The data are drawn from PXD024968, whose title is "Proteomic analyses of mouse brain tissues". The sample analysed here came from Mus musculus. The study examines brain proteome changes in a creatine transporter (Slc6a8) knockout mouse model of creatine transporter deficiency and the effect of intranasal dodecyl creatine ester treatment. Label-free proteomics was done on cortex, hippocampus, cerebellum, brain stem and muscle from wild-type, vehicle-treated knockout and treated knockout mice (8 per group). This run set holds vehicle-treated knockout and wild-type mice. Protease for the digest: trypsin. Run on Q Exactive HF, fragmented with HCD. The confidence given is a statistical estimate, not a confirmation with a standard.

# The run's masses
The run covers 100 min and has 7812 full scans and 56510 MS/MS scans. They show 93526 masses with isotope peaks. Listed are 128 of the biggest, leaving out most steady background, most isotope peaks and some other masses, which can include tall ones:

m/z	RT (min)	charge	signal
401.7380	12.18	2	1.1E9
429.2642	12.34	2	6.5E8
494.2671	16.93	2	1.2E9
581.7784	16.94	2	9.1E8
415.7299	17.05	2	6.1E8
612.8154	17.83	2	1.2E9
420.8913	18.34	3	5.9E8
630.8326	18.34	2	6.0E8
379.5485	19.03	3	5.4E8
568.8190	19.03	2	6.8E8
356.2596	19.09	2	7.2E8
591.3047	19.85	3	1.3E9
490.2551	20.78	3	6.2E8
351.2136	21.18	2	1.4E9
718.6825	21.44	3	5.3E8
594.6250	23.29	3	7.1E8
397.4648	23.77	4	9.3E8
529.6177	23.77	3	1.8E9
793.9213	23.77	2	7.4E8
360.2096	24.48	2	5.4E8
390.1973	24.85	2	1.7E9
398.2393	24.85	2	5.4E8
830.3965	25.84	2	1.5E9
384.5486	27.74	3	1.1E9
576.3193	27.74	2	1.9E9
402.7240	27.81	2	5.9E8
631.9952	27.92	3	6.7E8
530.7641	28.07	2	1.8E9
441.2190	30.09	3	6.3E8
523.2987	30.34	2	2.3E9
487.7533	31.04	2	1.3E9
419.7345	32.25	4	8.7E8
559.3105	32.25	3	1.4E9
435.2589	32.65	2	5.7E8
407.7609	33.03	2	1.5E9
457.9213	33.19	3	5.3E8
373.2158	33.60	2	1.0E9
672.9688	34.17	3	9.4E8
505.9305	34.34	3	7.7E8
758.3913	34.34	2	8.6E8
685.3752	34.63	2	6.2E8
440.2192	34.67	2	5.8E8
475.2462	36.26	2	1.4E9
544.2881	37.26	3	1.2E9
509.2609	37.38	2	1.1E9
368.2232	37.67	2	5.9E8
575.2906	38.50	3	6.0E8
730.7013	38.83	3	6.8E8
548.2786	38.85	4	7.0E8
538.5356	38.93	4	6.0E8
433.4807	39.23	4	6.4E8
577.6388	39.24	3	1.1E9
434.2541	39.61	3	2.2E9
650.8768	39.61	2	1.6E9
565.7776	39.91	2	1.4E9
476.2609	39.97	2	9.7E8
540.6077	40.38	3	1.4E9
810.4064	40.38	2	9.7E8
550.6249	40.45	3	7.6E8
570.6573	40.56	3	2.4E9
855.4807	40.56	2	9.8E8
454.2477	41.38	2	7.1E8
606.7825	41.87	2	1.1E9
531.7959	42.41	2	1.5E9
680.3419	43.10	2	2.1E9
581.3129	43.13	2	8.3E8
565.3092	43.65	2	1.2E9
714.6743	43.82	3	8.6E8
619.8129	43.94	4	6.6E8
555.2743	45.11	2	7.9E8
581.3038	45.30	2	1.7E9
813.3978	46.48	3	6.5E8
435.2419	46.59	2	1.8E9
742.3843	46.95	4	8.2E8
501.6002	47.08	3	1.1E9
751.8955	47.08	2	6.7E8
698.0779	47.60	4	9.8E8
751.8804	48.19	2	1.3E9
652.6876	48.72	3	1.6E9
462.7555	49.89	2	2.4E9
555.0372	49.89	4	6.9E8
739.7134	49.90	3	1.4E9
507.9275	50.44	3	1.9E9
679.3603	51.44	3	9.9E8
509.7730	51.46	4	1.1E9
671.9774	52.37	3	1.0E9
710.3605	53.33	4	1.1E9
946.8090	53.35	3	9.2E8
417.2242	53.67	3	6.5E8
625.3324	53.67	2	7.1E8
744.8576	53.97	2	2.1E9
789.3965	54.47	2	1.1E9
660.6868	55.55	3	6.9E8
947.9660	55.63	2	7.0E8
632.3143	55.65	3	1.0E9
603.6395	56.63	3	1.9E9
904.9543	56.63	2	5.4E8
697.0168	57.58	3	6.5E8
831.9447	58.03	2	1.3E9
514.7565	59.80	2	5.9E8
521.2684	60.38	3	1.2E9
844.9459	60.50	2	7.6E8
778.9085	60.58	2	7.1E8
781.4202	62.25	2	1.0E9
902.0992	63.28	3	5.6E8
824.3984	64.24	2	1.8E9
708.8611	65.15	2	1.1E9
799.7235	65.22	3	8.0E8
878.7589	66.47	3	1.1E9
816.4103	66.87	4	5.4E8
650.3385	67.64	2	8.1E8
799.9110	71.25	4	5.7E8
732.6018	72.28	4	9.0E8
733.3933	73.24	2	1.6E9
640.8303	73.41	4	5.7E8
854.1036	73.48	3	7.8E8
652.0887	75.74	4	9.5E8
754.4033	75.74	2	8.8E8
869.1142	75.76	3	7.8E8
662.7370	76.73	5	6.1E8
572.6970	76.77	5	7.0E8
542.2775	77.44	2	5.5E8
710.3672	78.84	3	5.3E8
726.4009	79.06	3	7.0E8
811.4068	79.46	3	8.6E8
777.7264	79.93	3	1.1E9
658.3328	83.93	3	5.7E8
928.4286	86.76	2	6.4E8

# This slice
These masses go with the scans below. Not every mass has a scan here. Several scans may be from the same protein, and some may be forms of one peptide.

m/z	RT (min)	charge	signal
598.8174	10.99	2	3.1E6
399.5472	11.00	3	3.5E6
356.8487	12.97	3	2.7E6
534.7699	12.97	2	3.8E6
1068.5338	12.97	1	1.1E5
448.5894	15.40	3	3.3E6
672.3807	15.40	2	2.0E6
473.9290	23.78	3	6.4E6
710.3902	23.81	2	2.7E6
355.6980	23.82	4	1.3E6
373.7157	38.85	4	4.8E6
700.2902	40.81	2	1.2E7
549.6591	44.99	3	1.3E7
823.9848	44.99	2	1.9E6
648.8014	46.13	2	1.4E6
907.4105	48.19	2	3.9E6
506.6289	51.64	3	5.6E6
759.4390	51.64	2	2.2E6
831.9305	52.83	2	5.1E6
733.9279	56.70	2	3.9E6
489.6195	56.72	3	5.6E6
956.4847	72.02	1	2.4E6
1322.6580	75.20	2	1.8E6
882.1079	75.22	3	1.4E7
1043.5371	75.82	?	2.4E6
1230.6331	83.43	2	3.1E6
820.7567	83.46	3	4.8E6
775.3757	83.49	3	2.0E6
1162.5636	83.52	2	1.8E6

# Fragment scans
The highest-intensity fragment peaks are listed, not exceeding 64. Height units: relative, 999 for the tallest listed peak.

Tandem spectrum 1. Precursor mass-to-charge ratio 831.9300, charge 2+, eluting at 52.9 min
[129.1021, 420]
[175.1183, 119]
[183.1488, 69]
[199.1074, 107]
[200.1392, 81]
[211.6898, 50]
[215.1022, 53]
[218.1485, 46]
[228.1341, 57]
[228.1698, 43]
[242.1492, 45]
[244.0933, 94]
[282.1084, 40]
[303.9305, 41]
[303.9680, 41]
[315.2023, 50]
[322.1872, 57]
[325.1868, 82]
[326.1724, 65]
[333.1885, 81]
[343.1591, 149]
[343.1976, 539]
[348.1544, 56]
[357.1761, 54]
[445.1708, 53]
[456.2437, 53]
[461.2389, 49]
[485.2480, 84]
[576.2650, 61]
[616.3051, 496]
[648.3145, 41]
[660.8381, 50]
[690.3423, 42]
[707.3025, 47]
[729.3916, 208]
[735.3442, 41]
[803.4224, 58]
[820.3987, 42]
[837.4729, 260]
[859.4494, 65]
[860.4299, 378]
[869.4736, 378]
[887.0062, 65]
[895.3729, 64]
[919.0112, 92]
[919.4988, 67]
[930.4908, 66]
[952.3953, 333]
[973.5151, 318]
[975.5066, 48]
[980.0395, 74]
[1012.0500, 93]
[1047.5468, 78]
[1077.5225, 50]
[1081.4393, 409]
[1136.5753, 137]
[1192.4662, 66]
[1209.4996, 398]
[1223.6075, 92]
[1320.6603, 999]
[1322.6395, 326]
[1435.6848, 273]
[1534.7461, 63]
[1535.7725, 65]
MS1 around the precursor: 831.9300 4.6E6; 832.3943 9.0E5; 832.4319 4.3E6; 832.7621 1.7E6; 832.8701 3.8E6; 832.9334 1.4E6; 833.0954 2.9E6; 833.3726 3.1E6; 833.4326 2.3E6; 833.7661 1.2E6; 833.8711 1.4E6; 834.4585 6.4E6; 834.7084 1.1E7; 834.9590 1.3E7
Peak identities: 175.1183: y1+ | 333.1885: y3+ | 616.3051: y6+ | 729.3916: y7+ | 860.4299: y8+ | 973.5151: y9+ | 1136.5753: y10+ | 1223.6075: y11+ | 1320.6603: y12+ | 660.8381: y12++ | 1435.6848: y13+ | 1534.7461: y14+ | 228.1698: b2+ | 343.1976: b3+ | 690.3423: b6+ | 803.4224: b7+ | 1047.5468: b9+ | 325.1868: b3-H2O+ | 326.1724: b3-NH3+ | 315.2023: a3+ | 215.1022: internal VD | 348.1544: internal PSY | 461.2389: internal PSYL
Best candidate: KVDPSYLMLPGESAR
Confidence: confident, 99%
Alternative assignments: -
Protein: Titin (Ttn, A2ASS6)

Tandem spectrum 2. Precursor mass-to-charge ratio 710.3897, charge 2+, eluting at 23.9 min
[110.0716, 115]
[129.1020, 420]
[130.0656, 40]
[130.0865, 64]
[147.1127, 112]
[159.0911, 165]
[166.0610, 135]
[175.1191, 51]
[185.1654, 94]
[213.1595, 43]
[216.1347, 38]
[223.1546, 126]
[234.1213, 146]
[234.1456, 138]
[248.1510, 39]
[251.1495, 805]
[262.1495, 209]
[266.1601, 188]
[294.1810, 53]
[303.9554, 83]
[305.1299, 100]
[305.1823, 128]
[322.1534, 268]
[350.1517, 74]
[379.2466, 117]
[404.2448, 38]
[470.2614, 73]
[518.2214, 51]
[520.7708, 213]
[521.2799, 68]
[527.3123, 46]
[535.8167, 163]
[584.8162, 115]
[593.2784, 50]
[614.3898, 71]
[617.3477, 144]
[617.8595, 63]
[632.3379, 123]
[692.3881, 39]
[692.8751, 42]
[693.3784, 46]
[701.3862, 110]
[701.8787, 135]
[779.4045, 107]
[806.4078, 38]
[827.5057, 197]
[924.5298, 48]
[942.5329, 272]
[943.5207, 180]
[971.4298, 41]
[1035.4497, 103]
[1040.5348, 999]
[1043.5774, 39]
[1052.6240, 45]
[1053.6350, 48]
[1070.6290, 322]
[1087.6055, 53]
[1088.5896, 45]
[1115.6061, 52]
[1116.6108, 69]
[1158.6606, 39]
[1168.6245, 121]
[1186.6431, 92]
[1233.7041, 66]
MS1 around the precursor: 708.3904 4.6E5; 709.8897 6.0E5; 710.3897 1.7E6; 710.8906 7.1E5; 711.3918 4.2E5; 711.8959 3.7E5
Peak identities: 147.1127: y1+ | 234.1456: y2+ | 305.1823: y3+ | 404.2448: y4+ | 614.3898: y6+ | 827.5057: y8+ | 942.5329: y9+ | 1070.6290: y10+ | 535.8167: y10++ | 1233.7041: y11+ | 617.3477: y11++ | 350.1517: b2+ | 593.2784: b4+ | 806.4078: b6+ | 1115.6061: b9+ | 1186.6431: b10+ | 129.1020: y1-H2O+ | 130.0865: y1-NH3+ | 216.1347: y2-H2O+ | 924.5298: y9-H2O+ | 1052.6240: y10-H2O+ | 527.3123: y10-NH3++ | 1168.6245: b10-H2O+ | 584.8162: b10-H2O++ | 322.1534: a2+ | 1087.6055: a9+ | 701.3862: prec-H2O++ | 701.8787: prec-NH3++ | 159.0911: W immonium | 1053.6350: y10-H2O+ M+1 | 1116.6108: b9+ M+1
Best candidate: WYKDGRPLVASK
Confidence: confident, 99%
Alternative assignments: -
Protein: Titin (Ttn, A2ASS6)

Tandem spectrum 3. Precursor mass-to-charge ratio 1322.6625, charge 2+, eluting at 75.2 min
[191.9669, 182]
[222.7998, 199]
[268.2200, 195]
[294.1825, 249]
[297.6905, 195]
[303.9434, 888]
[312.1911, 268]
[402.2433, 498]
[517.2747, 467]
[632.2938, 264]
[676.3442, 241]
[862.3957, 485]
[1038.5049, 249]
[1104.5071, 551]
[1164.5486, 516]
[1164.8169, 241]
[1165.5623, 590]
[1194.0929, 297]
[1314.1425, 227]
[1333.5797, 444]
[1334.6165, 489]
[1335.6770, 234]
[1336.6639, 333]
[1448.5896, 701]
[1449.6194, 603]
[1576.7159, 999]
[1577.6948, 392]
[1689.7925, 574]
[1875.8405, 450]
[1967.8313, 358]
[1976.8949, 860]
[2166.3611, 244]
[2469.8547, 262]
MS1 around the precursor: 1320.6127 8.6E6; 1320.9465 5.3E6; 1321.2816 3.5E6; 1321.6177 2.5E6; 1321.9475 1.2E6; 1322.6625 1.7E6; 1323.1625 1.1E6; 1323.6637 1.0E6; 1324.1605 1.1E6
Peak identities: 402.2433: y3+ | 517.2747: y4+ | 632.2938: y5+ | 862.3957: y7+ | 1104.5071: y9+ | 1333.5797: y11+ | 1448.5896: y12+ | 1576.7159: y13+ | 1689.7925: y14+ | 1875.8405: y15+ | 1976.8949: y16+ | 1038.5049: y17++ | 1194.0929: y20++ | 1314.1425: prec-NH3++ | 312.1911: internal PIT
Best candidate: GSLPITVTWLKDNDEITEDDNIR
Confidence: confident, 99%
Alternative assignments: -
Protein: Titin (Ttn, A2ASS6)

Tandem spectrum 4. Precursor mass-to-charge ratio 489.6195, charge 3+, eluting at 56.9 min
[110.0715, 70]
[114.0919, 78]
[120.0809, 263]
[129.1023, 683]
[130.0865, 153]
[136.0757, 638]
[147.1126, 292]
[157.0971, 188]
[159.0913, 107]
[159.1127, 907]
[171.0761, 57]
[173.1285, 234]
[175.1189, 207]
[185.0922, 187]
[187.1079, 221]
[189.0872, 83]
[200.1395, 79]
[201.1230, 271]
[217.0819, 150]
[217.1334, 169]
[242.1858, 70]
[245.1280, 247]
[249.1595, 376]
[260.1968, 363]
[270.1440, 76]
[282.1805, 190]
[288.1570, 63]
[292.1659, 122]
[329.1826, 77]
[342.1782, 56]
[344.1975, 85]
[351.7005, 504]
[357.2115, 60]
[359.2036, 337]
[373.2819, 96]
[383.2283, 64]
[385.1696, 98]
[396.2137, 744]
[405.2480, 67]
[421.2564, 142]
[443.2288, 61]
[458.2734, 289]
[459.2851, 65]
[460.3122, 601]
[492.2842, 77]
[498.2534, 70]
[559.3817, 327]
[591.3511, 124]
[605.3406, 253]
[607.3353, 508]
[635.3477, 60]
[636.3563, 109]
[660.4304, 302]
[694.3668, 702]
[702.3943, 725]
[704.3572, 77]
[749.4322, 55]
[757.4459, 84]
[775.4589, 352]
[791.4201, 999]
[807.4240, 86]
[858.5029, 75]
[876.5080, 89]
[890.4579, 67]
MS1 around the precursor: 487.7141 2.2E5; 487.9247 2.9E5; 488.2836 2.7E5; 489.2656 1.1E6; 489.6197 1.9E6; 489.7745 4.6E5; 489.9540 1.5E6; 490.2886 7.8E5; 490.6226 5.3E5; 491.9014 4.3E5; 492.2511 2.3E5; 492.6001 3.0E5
Peak identities: 147.1126: y1+ | 260.1968: y2+ | 373.2819: y3+ | 460.3122: y4+ | 559.3817: y5+ | 660.4304: y6+ | 775.4589: y7+ | 876.5080: y8+ | 292.1659: b2+ | 405.2480: b3+ | 492.2842: b4+ | 591.3511: b5+ | 807.4240: b7+ | 129.1023: y1-H2O+ | 130.0865: y1-NH3+ | 242.1858: y2-H2O+ | 757.4459: y7-H2O+ | 858.5029: y8-H2O+ | 890.4579: b8-H2O+ | 270.1440: internal SVT-H2O | 288.1570: internal SVT | 136.0757: Y immonium
Best candidate: YKISVTDTVSILK
Confidence: confident, 99%
Alternative assignments: -
Protein: Titin (Ttn, A2ASS6)
Likely interfering peptide: YLPFVPSR [z=2] - 175.1189: y1+ | 359.2036: y3+ | 458.2734: y4+ | 605.3406: y5+ | 702.3943: y6+

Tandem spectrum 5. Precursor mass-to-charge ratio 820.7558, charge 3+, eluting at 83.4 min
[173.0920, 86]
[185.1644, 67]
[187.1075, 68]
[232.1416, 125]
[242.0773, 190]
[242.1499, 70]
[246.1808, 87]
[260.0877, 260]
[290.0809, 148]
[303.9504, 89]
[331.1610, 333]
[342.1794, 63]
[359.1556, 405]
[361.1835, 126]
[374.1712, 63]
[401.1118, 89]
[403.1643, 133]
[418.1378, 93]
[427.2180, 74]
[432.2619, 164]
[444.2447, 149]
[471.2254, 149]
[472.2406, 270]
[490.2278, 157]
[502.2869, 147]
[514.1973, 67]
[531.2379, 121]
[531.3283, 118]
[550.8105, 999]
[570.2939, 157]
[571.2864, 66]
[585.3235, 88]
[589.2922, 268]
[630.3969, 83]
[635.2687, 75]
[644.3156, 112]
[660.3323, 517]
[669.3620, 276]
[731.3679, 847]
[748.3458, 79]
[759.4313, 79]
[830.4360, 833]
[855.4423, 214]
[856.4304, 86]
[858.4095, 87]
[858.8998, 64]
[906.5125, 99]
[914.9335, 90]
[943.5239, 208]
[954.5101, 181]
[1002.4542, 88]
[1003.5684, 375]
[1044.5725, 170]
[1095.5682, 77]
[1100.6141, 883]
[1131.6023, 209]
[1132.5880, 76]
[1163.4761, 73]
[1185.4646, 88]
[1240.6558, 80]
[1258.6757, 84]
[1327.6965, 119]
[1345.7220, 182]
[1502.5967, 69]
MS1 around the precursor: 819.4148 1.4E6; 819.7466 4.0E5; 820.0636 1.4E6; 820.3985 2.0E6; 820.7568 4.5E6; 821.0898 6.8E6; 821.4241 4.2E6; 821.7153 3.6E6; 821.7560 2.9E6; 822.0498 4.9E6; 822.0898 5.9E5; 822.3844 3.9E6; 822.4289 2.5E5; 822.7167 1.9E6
Peak identities: 246.1808: y2+ | 432.2619: y3+ | 531.3283: y4+ | 630.3969: y5+ | 759.4313: y6+ | 906.5125: y7+ | 1003.5684: y8+ | 502.2869: y8++ | 1100.6141: y9+ | 550.8105: y9++ | 1258.6757: y11+ | 1345.7220: y12+ | 260.0877: b3+ | 359.1556: b4+ | 472.2406: b5+ | 585.3235: b6+ | 1002.4542: b9+ | 1327.6965: y12-H2O+ | 242.0773: b3-H2O+ | 331.1610: a4+ | 444.2447: a5+ | 242.1499: internal LQ | 290.0809: internal C[Carbamidomethyl]E | 342.1794: internal PPF | 374.1712: internal PFE | 403.1643: internal C[Carbamidomethyl]EI | 418.1378: internal QC[Carbamidomethyl]E | 471.2254: internal PPFE | 570.2939: internal PPFEV | 669.3620: internal PPFEVV
Best candidate: GSDVILQC[Carbamidomethyl]EISGTPPFEVVWVK
Confidence: confident, 99%
Alternative assignments: -
Protein: Titin (Ttn, A2ASS6)

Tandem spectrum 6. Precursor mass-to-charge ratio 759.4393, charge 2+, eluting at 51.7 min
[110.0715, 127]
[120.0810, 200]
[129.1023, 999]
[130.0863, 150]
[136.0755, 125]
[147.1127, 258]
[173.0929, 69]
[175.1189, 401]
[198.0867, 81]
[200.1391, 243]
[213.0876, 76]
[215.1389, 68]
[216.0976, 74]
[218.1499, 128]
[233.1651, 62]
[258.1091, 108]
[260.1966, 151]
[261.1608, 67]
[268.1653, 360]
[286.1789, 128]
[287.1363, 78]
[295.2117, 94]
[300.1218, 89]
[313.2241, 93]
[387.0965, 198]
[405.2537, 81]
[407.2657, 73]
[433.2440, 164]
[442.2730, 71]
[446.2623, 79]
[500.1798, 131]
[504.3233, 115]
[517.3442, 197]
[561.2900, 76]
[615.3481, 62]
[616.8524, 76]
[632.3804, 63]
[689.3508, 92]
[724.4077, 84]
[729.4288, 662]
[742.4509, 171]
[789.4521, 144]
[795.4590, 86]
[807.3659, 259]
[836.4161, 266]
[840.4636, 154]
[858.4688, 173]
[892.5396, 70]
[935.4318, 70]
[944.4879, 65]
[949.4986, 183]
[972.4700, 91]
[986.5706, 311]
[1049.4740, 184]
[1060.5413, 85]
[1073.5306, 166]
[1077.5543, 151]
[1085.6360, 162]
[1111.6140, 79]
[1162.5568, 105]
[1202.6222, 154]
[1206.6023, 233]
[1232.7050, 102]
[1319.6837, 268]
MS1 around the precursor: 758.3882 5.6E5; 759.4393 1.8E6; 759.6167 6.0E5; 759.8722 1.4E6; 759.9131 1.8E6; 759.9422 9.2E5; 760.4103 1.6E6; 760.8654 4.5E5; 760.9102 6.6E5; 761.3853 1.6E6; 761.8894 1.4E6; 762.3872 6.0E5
Peak identities: 147.1127: y1+ | 260.1966: y2+ | 407.2657: y3+ | 632.3804: y5+ | 729.4288: y6+ | 858.4688: y7+ | 986.5706: y8+ | 1085.6360: y9+ | 1232.7050: y10+ | 616.8524: y10++ | 173.0929: b2+ | 286.1789: b3+ | 433.2440: b4+ | 789.4521: b7+ | 1111.6140: b10+ | 129.1023: y1-H2O+ | 130.0863: y1-NH3+ | 615.3481: y5-NH3+ | 840.4636: y7-H2O+ | 268.1653: b3-H2O+ | 120.0810: F immonium
Best candidate: ATIFVKEPPQFIK
Confidence: confident, 98%
Alternative assignments: -
Protein: Titin (Ttn, A2ASS6)
Likely interfering peptide: AKLEQLFQDEVAK [z=2] - 200.1391: b2+ | 218.1499: y2+ | 313.2241: b3+ | 446.2623: y4+ | 561.2900: y5+ | 689.3508: y6+ | 836.4161: y7+ | 949.4986: y8+ | 1077.5543: y9+ | 1206.6023: y10+ | 1319.6837: y11+

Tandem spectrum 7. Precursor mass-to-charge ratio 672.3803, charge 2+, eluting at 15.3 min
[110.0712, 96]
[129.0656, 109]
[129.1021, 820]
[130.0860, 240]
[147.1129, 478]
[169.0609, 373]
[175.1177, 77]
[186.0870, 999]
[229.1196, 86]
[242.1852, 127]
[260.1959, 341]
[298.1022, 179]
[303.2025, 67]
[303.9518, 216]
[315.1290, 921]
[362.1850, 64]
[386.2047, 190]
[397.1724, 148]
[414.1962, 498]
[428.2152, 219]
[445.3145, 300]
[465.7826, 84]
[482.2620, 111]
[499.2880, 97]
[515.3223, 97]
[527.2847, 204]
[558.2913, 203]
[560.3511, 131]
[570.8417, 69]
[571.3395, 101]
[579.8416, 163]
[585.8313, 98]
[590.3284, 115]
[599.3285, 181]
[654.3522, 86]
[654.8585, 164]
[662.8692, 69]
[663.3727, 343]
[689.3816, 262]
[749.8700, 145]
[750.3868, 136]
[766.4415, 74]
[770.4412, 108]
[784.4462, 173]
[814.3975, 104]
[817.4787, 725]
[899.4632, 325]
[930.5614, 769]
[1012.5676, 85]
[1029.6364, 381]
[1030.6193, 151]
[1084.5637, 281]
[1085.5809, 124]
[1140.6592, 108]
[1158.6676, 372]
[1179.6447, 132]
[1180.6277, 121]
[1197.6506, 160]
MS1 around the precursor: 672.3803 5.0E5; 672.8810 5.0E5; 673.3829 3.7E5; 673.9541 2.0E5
Peak identities: 147.1129: y1+ | 260.1959: y2+ | 445.3145: y4+ | 560.3511: y5+ | 689.3816: y6+ | 817.4787: y7+ | 930.5614: y8+ | 465.7826: y8++ | 1029.6364: y9+ | 515.3223: y9++ | 1158.6676: y10+ | 579.8416: y10++ | 186.0870: b2+ | 315.1290: b3+ | 414.1962: b4+ | 527.2847: b5+ | 899.4632: b8+ | 1084.5637: b10+ | 1197.6506: b11+ | 599.3285: b11++ | 129.1021: y1-H2O+ | 130.0860: y1-NH3+ | 242.1852: y2-H2O+ | 1140.6592: y10-H2O+ | 570.8417: y10-H2O++ | 169.0609: b2-NH3+ | 298.1022: b3-NH3+ | 397.1724: b4-NH3+ | 1179.6447: b11-H2O+ | 1180.6277: b11-NH3+ | 590.3284: b11-H2O++ | 386.2047: a4+ | 499.2880: a5+ | 663.3727: prec-H2O++ | 229.1196: internal EV
Best candidate: GQEVIKEDGKIK
Confidence: confident, 99%
Alternative assignments: -
Protein: Titin (Ttn, A2ASS6)

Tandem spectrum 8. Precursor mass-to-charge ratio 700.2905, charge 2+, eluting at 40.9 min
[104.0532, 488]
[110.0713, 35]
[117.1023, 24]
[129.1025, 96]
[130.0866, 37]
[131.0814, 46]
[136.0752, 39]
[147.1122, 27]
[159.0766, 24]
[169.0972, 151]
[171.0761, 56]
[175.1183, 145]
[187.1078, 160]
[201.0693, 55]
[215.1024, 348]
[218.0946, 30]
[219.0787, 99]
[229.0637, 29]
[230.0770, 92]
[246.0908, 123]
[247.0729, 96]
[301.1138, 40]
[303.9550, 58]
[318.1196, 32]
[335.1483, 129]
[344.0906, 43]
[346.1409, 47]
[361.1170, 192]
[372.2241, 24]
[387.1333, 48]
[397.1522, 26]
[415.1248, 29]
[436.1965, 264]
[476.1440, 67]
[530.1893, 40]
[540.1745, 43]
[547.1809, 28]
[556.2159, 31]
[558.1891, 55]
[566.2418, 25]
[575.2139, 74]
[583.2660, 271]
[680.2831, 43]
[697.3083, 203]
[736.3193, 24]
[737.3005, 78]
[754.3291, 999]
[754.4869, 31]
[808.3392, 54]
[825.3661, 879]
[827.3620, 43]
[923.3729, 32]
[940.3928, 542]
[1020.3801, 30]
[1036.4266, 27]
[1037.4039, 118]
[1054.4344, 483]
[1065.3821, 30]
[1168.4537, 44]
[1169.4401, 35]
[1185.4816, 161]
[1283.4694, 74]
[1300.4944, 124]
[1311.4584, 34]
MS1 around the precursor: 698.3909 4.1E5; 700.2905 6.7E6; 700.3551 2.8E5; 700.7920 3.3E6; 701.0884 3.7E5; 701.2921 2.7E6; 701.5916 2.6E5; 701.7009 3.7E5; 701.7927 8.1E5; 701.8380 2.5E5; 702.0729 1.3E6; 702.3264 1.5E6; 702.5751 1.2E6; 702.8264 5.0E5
Peak identities: 175.1183: y1+ | 335.1483: y2+ | 436.1965: y3+ | 583.2660: y4+ | 697.3083: y5+ | 754.3291: y6+ | 825.3661: y7+ | 940.3928: y8+ | 1054.4344: y9+ | 1185.4816: y10+ | 1300.4944: y11+ | 215.1024: b2+ | 346.1409: b3+ | 575.2139: b5+ | 318.1196: y2-NH3+ | 566.2418: y4-NH3+ | 680.2831: y5-NH3+ | 736.3193: y6-H2O+ | 737.3005: y6-NH3+ | 808.3392: y7-NH3+ | 923.3729: y8-NH3+ | 1036.4266: y9-H2O+ | 1037.4039: y9-NH3+ | 1168.4537: y10-NH3+ | 1283.4694: y11-NH3+ | 558.1891: b5-NH3+ | 187.1078: a2+ | 218.0946: internal MN-CO | 219.0787: internal DM-CO | 230.0770: internal ND | 246.0908: internal MN | 247.0729: internal DM | 301.1138: internal NDA | 361.1170: internal DMN | 476.1440: internal DMND | 104.0532: M immonium
Best candidate: VDMNDAGNFTC[Carbamidomethyl]R
Confidence: confident, 99%
Alternative assignments: -
Protein: Titin (Ttn, A2ASS6)

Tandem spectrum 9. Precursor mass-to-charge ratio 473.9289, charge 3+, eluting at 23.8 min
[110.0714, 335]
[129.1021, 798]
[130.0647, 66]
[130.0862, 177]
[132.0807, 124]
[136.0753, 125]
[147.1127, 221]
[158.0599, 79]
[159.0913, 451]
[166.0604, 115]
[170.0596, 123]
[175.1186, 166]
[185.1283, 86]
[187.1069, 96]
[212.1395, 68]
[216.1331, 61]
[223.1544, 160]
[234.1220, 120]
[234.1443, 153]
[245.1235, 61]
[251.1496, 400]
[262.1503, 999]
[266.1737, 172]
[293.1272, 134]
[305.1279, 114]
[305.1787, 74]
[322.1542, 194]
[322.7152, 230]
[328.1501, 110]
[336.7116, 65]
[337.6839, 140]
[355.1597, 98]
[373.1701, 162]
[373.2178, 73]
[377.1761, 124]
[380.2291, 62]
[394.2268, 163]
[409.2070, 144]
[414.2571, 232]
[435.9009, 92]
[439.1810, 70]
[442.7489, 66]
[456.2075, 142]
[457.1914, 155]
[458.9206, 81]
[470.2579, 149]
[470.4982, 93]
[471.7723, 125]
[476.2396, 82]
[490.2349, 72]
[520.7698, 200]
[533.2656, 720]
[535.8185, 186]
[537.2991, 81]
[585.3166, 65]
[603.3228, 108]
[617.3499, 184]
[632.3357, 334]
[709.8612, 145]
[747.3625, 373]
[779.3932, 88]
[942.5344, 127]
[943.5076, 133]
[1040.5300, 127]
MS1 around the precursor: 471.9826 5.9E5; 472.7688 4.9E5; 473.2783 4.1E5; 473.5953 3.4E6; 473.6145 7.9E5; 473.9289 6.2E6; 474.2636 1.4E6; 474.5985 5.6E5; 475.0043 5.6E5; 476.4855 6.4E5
Same neutral mass as scan 2, in a different charge state and at about the same time. The peaks in common include that scan's y1+, y2+, y3+, y9+, y10++ and y11++.
Peak identities: 147.1127: y1+ | 234.1443: y2+ | 305.1787: y3+ | 414.2571: y8++ | 942.5344: y9+ | 471.7723: y9++ | 535.8185: y10++ | 617.3499: y11++ | 129.1021: y1-H2O+ | 130.0862: y1-NH3+ | 216.1331: y2-H2O+ | 322.1542: a2+ | 136.0753: Y immonium | 159.0913: W immonium
Best candidate: WYKDGRPLVASK
Confidence: confident, 99%
Alternative assignments: -
Protein: Titin (Ttn, A2ASS6)
Likely interfering peptide: LHKPPVDVGVDSR [z=3] - 175.1186: y1+ | 251.1496: b2+ | 262.1503: y2+ | 377.1761: y3+ | 533.2656: y5+ | 632.3357: y6+ | 747.3625: y7+ | 1040.5300: y10+

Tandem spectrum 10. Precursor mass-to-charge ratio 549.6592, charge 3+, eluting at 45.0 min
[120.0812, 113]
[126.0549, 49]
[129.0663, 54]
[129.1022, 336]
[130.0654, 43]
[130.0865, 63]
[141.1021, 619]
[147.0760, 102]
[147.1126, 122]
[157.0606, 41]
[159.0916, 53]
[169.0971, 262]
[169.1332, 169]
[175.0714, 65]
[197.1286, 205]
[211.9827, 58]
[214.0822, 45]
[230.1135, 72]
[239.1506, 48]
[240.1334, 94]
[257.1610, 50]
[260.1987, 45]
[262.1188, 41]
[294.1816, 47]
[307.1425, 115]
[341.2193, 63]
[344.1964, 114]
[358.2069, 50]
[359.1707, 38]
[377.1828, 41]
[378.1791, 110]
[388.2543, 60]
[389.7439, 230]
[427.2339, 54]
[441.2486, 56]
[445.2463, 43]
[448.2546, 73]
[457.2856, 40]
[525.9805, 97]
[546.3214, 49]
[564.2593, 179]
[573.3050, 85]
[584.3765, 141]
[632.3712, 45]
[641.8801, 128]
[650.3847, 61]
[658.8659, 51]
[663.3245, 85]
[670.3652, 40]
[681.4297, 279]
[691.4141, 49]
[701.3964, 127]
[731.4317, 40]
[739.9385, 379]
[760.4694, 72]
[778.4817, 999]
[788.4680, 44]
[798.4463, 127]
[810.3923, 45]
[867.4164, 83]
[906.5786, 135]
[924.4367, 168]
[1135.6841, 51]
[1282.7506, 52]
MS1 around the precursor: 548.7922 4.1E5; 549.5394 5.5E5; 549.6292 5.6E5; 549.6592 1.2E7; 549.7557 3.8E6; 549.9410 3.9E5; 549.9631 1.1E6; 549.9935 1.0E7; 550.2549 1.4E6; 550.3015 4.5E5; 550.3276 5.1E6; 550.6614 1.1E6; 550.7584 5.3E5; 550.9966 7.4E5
Peak identities: 147.1126: y1+ | 260.1987: y2+ | 388.2543: y4+ | 584.3765: y6+ | 681.4297: y7+ | 341.2193: y7++ | 778.4817: y8+ | 389.7439: y8++ | 906.5786: y9+ | 1135.6841: y11+ | 1282.7506: y12+ | 641.8801: y12++ | 691.4141: y13++ | 739.9385: y14++ | 788.4680: y15++ | 525.9805: y15+++ | 169.0971: b2+ | 658.8659: b13++ | 129.1022: y1-H2O+ | 130.0865: y1-NH3+ | 731.4317: y14-NH3++ | 141.1021: a2+ | 129.0663: internal GA | 169.1332: internal PV-CO | 197.1286: internal PV | 230.1135: internal TQ | 257.1610: internal QK | 294.1816: internal PPV | 344.1964: internal PVF | 358.2069: internal TQK | 359.1707: internal FTQ-H2O | 377.1828: internal FTQ | 441.2486: internal PPVF | 445.2463: internal PVFT | 448.2546: internal PPPVG | 573.3050: internal PVFTQ | 701.3964: internal PVFTQK | 120.0812: F immonium
Best candidate: APPVFTQKPPPVGALK
Confidence: confident, 99%
Alternative assignments: -
Protein: Titin (Ttn, A2ASS6)

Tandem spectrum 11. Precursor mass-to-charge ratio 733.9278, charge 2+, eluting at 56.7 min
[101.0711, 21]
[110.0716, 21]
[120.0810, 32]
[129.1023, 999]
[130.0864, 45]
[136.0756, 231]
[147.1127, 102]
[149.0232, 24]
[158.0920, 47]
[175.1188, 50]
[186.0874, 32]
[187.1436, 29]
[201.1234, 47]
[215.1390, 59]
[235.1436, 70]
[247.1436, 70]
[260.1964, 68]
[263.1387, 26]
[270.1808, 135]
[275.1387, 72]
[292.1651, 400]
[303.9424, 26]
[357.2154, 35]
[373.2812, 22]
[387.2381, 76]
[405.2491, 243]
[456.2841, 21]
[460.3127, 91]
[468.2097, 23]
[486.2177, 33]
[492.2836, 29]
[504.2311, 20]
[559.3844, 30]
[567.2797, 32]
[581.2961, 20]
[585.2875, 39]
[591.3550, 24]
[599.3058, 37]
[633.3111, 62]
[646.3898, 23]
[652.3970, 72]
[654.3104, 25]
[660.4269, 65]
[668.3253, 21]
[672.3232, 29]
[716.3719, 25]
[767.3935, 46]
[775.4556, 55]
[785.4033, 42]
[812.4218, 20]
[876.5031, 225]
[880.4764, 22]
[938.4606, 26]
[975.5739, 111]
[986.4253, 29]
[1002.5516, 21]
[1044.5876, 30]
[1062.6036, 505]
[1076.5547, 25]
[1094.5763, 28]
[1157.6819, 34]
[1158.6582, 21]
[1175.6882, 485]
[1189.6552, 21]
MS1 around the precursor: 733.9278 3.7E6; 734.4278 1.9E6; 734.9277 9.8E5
Same neutral mass as scan 4, at another charge and at about the same time. Recurring here: scan 4's y1+, y2+, y3+, y4+, y5+, y6+, y7+ and y8+.
Peak identities: 147.1127: y1+ | 260.1964: y2+ | 373.2812: y3+ | 460.3127: y4+ | 559.3844: y5+ | 660.4269: y6+ | 775.4556: y7+ | 876.5031: y8+ | 975.5739: y9+ | 1062.6036: y10+ | 1175.6882: y11+ | 652.3970: y12++ | 292.1651: b2+ | 405.2491: b3+ | 492.2836: b4+ | 591.3550: b5+ | 1094.5763: b10+ | 129.1023: y1-H2O+ | 130.0864: y1-NH3+ | 1044.5876: y10-H2O+ | 1157.6819: y11-H2O+ | 1158.6582: y11-NH3+ | 275.1387: b2-NH3+ | 387.2381: b3-H2O+ | 1076.5547: b10-H2O+ | 1189.6552: b11-H2O+ | 201.1234: internal IS | 136.0756: Y immonium
Best candidate: YKISVTDTVSILK
Confidence: confident, 99%
Alternative assignments: -
Protein: Titin (Ttn, A2ASS6)

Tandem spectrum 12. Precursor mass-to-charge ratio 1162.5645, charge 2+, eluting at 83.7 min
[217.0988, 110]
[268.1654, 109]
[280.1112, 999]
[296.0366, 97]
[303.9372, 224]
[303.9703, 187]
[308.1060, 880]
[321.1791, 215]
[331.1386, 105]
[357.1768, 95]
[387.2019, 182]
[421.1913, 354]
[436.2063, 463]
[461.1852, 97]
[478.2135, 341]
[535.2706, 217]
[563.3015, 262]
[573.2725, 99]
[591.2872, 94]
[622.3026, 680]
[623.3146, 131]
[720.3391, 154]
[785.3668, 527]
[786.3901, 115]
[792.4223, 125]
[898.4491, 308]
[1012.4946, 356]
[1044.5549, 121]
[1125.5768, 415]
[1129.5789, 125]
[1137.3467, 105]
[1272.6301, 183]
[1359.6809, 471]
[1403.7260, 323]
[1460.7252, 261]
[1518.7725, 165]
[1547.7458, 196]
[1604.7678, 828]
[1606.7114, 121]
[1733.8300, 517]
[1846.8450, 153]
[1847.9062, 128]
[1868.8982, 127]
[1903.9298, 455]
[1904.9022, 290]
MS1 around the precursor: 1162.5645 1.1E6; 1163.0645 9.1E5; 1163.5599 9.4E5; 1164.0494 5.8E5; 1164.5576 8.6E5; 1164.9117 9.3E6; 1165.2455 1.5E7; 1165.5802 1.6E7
Peak identities: 321.1791: y3+ | 436.2063: y4+ | 535.2706: y5+ | 622.3026: y6+ | 785.3668: y7+ | 898.4491: y8+ | 1012.4946: y9+ | 1125.5768: y10+ | 563.3015: y10++ | 1272.6301: y11+ | 1359.6809: y12+ | 1460.7252: y13+ | 1547.7458: y14+ | 1604.7678: y15+ | 1733.8300: y16+ | 1903.9298: y18+ | 308.1060: b2+ | 421.1913: b3+ | 478.2135: b4+ | 591.2872: b5+ | 720.3391: b6+ | 280.1112: a2+ | 357.1768: internal GLEG
Best candidate: C[Carbamidomethyl]FIGLEGSTSFLNLYSVDSSK
Confidence: confident, 99%
Alternative assignments: -
Protein: Titin (Ttn, A2ASS6)

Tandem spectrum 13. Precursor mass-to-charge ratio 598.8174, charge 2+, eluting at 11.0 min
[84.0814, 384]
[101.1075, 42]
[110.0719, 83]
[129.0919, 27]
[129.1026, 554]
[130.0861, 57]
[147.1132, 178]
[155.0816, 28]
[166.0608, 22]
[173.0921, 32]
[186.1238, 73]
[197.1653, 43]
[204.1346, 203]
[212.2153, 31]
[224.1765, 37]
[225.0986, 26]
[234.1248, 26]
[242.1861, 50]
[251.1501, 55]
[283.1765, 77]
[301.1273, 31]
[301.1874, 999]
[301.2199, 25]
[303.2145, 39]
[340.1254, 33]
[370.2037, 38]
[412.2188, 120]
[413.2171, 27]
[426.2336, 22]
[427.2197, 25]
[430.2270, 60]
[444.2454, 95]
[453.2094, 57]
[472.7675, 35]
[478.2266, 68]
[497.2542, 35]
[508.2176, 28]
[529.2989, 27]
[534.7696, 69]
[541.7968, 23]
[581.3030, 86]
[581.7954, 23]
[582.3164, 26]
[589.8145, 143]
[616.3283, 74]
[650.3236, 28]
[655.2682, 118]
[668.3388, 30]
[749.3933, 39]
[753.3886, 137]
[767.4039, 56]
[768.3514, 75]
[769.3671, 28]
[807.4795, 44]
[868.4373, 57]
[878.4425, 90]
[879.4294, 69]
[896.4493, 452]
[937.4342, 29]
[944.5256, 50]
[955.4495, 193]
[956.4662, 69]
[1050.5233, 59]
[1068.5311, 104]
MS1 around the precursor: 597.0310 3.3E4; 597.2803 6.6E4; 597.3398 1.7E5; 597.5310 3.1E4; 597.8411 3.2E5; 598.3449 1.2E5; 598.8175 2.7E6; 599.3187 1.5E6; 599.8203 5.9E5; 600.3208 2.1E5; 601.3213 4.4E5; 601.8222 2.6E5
Peak identities: 147.1132: y1+ | 204.1346: y2+ | 301.1874: y3+ | 430.2270: y4+ | 529.2989: y5+ | 616.3283: y6+ | 753.3886: y7+ | 955.4495: y9+ | 478.2266: y9++ | 1068.5311: y10+ | 534.7696: y10++ | 242.1861: b2+ | 444.2454: b4+ | 581.3030: b5+ | 668.3388: b6+ | 767.4039: b7+ | 896.4493: b8+ | 497.2542: b9++ | 1050.5233: b10+ | 129.1026: y1-H2O+ | 130.0861: y1-NH3+ | 186.1238: y2-H2O+ | 283.1765: y3-H2O+ | 412.2188: y4-H2O+ | 937.4342: y9-H2O+ | 224.1765: b2-H2O+ | 426.2336: b4-H2O+ | 427.2197: b4-NH3+ | 650.3236: b6-H2O+ | 749.3933: b7-H2O+ | 878.4425: b8-H2O+ | 879.4294: b8-NH3+ | 101.1075: a1+ | 301.2199: a3+ | 589.8145: prec-H2O++ | 155.0816: internal PG | 225.0986: internal HS | 340.1254: internal SDH | 453.2094: internal LSDH | 84.0814: K-NH3 immonium | 110.0719: H immonium
Best candidate: KLSDHSVEPGK
Confidence: confident, 99%
Alternative assignments: -
Protein: Titin (Ttn, A2ASS6)

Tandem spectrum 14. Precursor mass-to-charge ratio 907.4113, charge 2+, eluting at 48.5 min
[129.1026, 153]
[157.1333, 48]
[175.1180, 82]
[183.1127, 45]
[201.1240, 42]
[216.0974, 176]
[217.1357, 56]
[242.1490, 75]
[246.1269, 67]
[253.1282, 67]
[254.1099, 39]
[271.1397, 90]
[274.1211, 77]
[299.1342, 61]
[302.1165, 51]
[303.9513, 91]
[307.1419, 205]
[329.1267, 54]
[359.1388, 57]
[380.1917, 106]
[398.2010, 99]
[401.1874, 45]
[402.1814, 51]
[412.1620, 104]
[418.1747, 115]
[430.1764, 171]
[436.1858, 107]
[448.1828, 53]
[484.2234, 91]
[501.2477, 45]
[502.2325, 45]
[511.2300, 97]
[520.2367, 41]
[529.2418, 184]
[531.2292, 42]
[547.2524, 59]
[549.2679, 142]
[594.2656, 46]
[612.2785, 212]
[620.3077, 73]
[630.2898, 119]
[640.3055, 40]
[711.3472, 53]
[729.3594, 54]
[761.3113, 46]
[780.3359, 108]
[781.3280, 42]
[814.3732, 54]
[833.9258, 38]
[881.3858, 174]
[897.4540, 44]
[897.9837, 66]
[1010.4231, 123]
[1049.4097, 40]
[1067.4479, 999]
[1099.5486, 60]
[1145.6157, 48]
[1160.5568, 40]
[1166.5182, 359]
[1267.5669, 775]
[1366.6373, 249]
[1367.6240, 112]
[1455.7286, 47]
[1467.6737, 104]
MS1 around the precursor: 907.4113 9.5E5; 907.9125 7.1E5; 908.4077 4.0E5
Peak identities: 307.1419: y2+ | 436.1858: y3+ | 549.2679: y4+ | 620.3077: y5+ | 780.3359: y6+ | 881.3858: y7+ | 1010.4231: y8+ | 1067.4479: y9+ | 1166.5182: y10+ | 1267.5669: y11+ | 1366.6373: y12+ | 1467.6737: y13+ | 216.0974: b3+ | 448.1828: b5+ | 547.2524: b6+ | 129.1026: y1-H2O+ | 418.1747: y3-H2O+ | 329.1267: b4-H2O+ | 430.1764: b5-H2O+ | 529.2418: b6-H2O+ | 630.2898: b7-H2O+ | 729.3594: b8-H2O+ | 183.1127: internal TV-H2O | 201.1240: internal TV
Best candidate: AGSMTVTVGETC[Carbamidomethyl]ALEC[Carbamidomethyl]K
Confidence: confident, 99%
Alternative assignments: -
Protein: Titin (Ttn, A2ASS6)

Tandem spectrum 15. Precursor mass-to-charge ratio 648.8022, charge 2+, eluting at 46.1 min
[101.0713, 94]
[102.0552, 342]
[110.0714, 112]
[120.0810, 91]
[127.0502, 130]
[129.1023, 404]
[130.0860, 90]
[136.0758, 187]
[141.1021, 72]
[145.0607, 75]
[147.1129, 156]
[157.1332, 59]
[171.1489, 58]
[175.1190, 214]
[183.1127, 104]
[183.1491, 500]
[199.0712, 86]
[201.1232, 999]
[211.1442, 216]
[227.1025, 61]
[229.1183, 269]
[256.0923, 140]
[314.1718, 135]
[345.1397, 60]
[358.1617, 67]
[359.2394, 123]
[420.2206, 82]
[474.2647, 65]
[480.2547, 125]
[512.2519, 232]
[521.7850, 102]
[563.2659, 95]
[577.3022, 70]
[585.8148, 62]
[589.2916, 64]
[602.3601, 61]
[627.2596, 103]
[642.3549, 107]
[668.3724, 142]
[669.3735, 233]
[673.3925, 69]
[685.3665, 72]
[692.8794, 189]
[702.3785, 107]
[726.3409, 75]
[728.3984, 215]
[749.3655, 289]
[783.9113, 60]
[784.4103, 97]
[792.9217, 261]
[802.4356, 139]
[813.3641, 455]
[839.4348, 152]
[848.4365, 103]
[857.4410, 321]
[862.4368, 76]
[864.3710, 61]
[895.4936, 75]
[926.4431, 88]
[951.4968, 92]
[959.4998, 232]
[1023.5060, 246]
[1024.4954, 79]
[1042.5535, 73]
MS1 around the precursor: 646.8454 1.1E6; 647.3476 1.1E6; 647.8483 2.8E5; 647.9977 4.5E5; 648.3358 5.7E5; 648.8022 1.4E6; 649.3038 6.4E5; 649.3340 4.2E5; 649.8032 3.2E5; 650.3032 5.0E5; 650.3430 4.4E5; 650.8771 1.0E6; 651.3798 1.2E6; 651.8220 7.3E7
Peak identities: 147.1129: y1+ | 627.2596: y4+ | 726.3409: y5+ | 813.3641: y6+ | 926.4431: y7+ | 1023.5060: y8+ | 512.2519: y8++ | 145.0607: b2+ | 129.1023: y1-H2O+ | 130.0860: y1-NH3+ | 563.2659: y4-CH4SO+ | 749.3655: y6-CH4SO+ | 959.4998: y8-CH4SO+ | 480.2547: y8-CH4SO++ | 127.0502: b2-H2O+ | 256.0923: b3-H2O+ | 102.0552: E immonium
Best candidate: GSEPISVM[Oxidation]WM[Oxidation]K
Confidence: confident, 98%
Alternative assignments: -
Protein: Titin (Ttn, A2ASS6)

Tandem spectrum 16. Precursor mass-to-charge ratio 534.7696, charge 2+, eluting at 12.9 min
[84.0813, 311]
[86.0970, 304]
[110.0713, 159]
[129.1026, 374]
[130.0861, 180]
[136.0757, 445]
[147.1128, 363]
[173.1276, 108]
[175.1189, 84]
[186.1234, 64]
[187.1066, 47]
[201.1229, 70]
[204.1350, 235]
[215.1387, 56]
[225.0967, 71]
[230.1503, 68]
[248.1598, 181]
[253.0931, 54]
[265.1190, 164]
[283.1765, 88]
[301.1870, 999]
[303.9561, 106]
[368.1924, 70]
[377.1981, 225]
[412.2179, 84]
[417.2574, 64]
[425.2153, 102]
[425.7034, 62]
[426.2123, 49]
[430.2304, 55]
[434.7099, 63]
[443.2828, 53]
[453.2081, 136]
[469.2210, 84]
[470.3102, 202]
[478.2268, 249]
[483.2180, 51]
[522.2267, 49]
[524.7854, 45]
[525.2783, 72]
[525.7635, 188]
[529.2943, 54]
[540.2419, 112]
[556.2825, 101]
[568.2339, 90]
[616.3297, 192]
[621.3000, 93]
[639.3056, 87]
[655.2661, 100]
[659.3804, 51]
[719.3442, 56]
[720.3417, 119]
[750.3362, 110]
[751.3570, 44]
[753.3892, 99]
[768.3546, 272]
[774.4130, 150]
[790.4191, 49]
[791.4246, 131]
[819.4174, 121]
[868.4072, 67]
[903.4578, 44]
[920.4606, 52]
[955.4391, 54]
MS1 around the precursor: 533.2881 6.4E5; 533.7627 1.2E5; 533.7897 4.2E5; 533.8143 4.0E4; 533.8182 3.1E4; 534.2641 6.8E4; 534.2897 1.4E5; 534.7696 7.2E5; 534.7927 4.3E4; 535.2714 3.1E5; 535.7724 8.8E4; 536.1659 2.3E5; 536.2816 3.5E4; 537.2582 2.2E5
Compared with scan 13, this peptide measures about 128.10 Da lighter. Recurring here: that scan's y2+, y3+, y4+, y5+, y6+, y7+, y9+ and y9++. Shifted by that mass: that scan's b5+ to 453.2081 (b4+ here), b6+ to 540.2419 (b5+ here), b7+ to 639.3056 (b6+ here), b8+ to 768.3546 (b7+ here).
Peak identities: 147.1128: y1+ | 204.1350: y2+ | 301.1870: y3+ | 430.2304: y4+ | 529.2943: y5+ | 616.3297: y6+ | 753.3892: y7+ | 377.1981: y7++ | 868.4072: y8+ | 434.7099: y8++ | 955.4391: y9+ | 478.2268: y9++ | 201.1229: b2+ | 453.2081: b4+ | 540.2419: b5+ | 639.3056: b6+ | 768.3546: b7+ | 129.1026: y1-H2O+ | 130.0861: y1-NH3+ | 186.1234: y2-H2O+ | 187.1066: y2-NH3+ | 283.1765: y3-H2O+ | 412.2179: y4-H2O+ | 368.1924: y7-H2O++ | 425.7034: y8-H2O++ | 469.2210: y9-H2O++ | 522.2267: b5-H2O+ | 621.3000: b6-H2O+ | 750.3362: b7-H2O+ | 173.1276: a2+ | 425.2153: a4+ | 525.7635: prec-H2O++ | 225.0967: internal HS | 253.0931: internal DH | 84.0813: K-NH3 immonium | 86.0970: L/I immonium | 110.0713: H immonium
Best candidate: LSDHSVEPGK
Confidence: confident, 99%
Alternative assignments: -
Protein: Titin (Ttn, A2ASS6)

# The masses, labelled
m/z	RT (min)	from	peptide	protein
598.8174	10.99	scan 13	KLSDHSVEPGK	Ttn
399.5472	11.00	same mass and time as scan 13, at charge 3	KLSDHSVEPGK	Ttn
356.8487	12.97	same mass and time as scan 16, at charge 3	LSDHSVEPGK	Ttn
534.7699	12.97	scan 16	LSDHSVEPGK	Ttn
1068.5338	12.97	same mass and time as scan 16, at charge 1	LSDHSVEPGK	Ttn
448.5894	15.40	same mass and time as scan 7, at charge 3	GQEVIKEDGKIK	Ttn
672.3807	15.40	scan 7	GQEVIKEDGKIK	Ttn
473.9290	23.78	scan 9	WYKDGRPLVASK	Ttn
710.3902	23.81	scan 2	WYKDGRPLVASK	Ttn
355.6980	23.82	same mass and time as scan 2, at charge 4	WYKDGRPLVASK	Ttn
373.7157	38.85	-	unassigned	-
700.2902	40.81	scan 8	VDMNDAGNFTC[Carbamidomethyl]R	Ttn
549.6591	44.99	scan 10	APPVFTQKPPPVGALK	Ttn
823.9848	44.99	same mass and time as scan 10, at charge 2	APPVFTQKPPPVGALK	Ttn
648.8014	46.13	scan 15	GSEPISVM[Oxidation]WM[Oxidation]K	Ttn
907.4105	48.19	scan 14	AGSMTVTVGETC[Carbamidomethyl]ALEC[Carbamidomethyl]K	Ttn
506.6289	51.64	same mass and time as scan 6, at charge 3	ATIFVKEPPQFIK	Ttn
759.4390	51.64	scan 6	ATIFVKEPPQFIK	Ttn
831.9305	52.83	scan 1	KVDPSYLMLPGESAR	Ttn
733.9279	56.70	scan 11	YKISVTDTVSILK	Ttn
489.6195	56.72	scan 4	YKISVTDTVSILK	Ttn
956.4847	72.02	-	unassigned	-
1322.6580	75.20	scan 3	GSLPITVTWLKDNDEITEDDNIR	Ttn
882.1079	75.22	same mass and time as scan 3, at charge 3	GSLPITVTWLKDNDEITEDDNIR	Ttn
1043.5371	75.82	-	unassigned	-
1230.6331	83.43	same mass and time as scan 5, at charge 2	GSDVILQC[Carbamidomethyl]EISGTPPFEVVWVK	Ttn
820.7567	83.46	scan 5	GSDVILQC[Carbamidomethyl]EISGTPPFEVVWVK	Ttn
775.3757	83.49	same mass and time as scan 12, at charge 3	C[Carbamidomethyl]FIGLEGSTSFLNLYSVDSSK	Ttn
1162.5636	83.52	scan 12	C[Carbamidomethyl]FIGLEGSTSFLNLYSVDSSK	Ttn

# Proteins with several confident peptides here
- Scans 1, 2, 3, 4, 5, 6, 7, 8, 9, 10, 11, 12, 13, 14, 15 and 16: 14 peptides of Titin (Ttn, A2ASS6). These scans cover residues 4630-4644, 4837-4859, 4938-4949, 5063-5074, 5399-5421, 5513-5525, 5741-5753, 6264-6284, 6598-6614, 6879-6889 and 7344-7381 of its 35213 residues.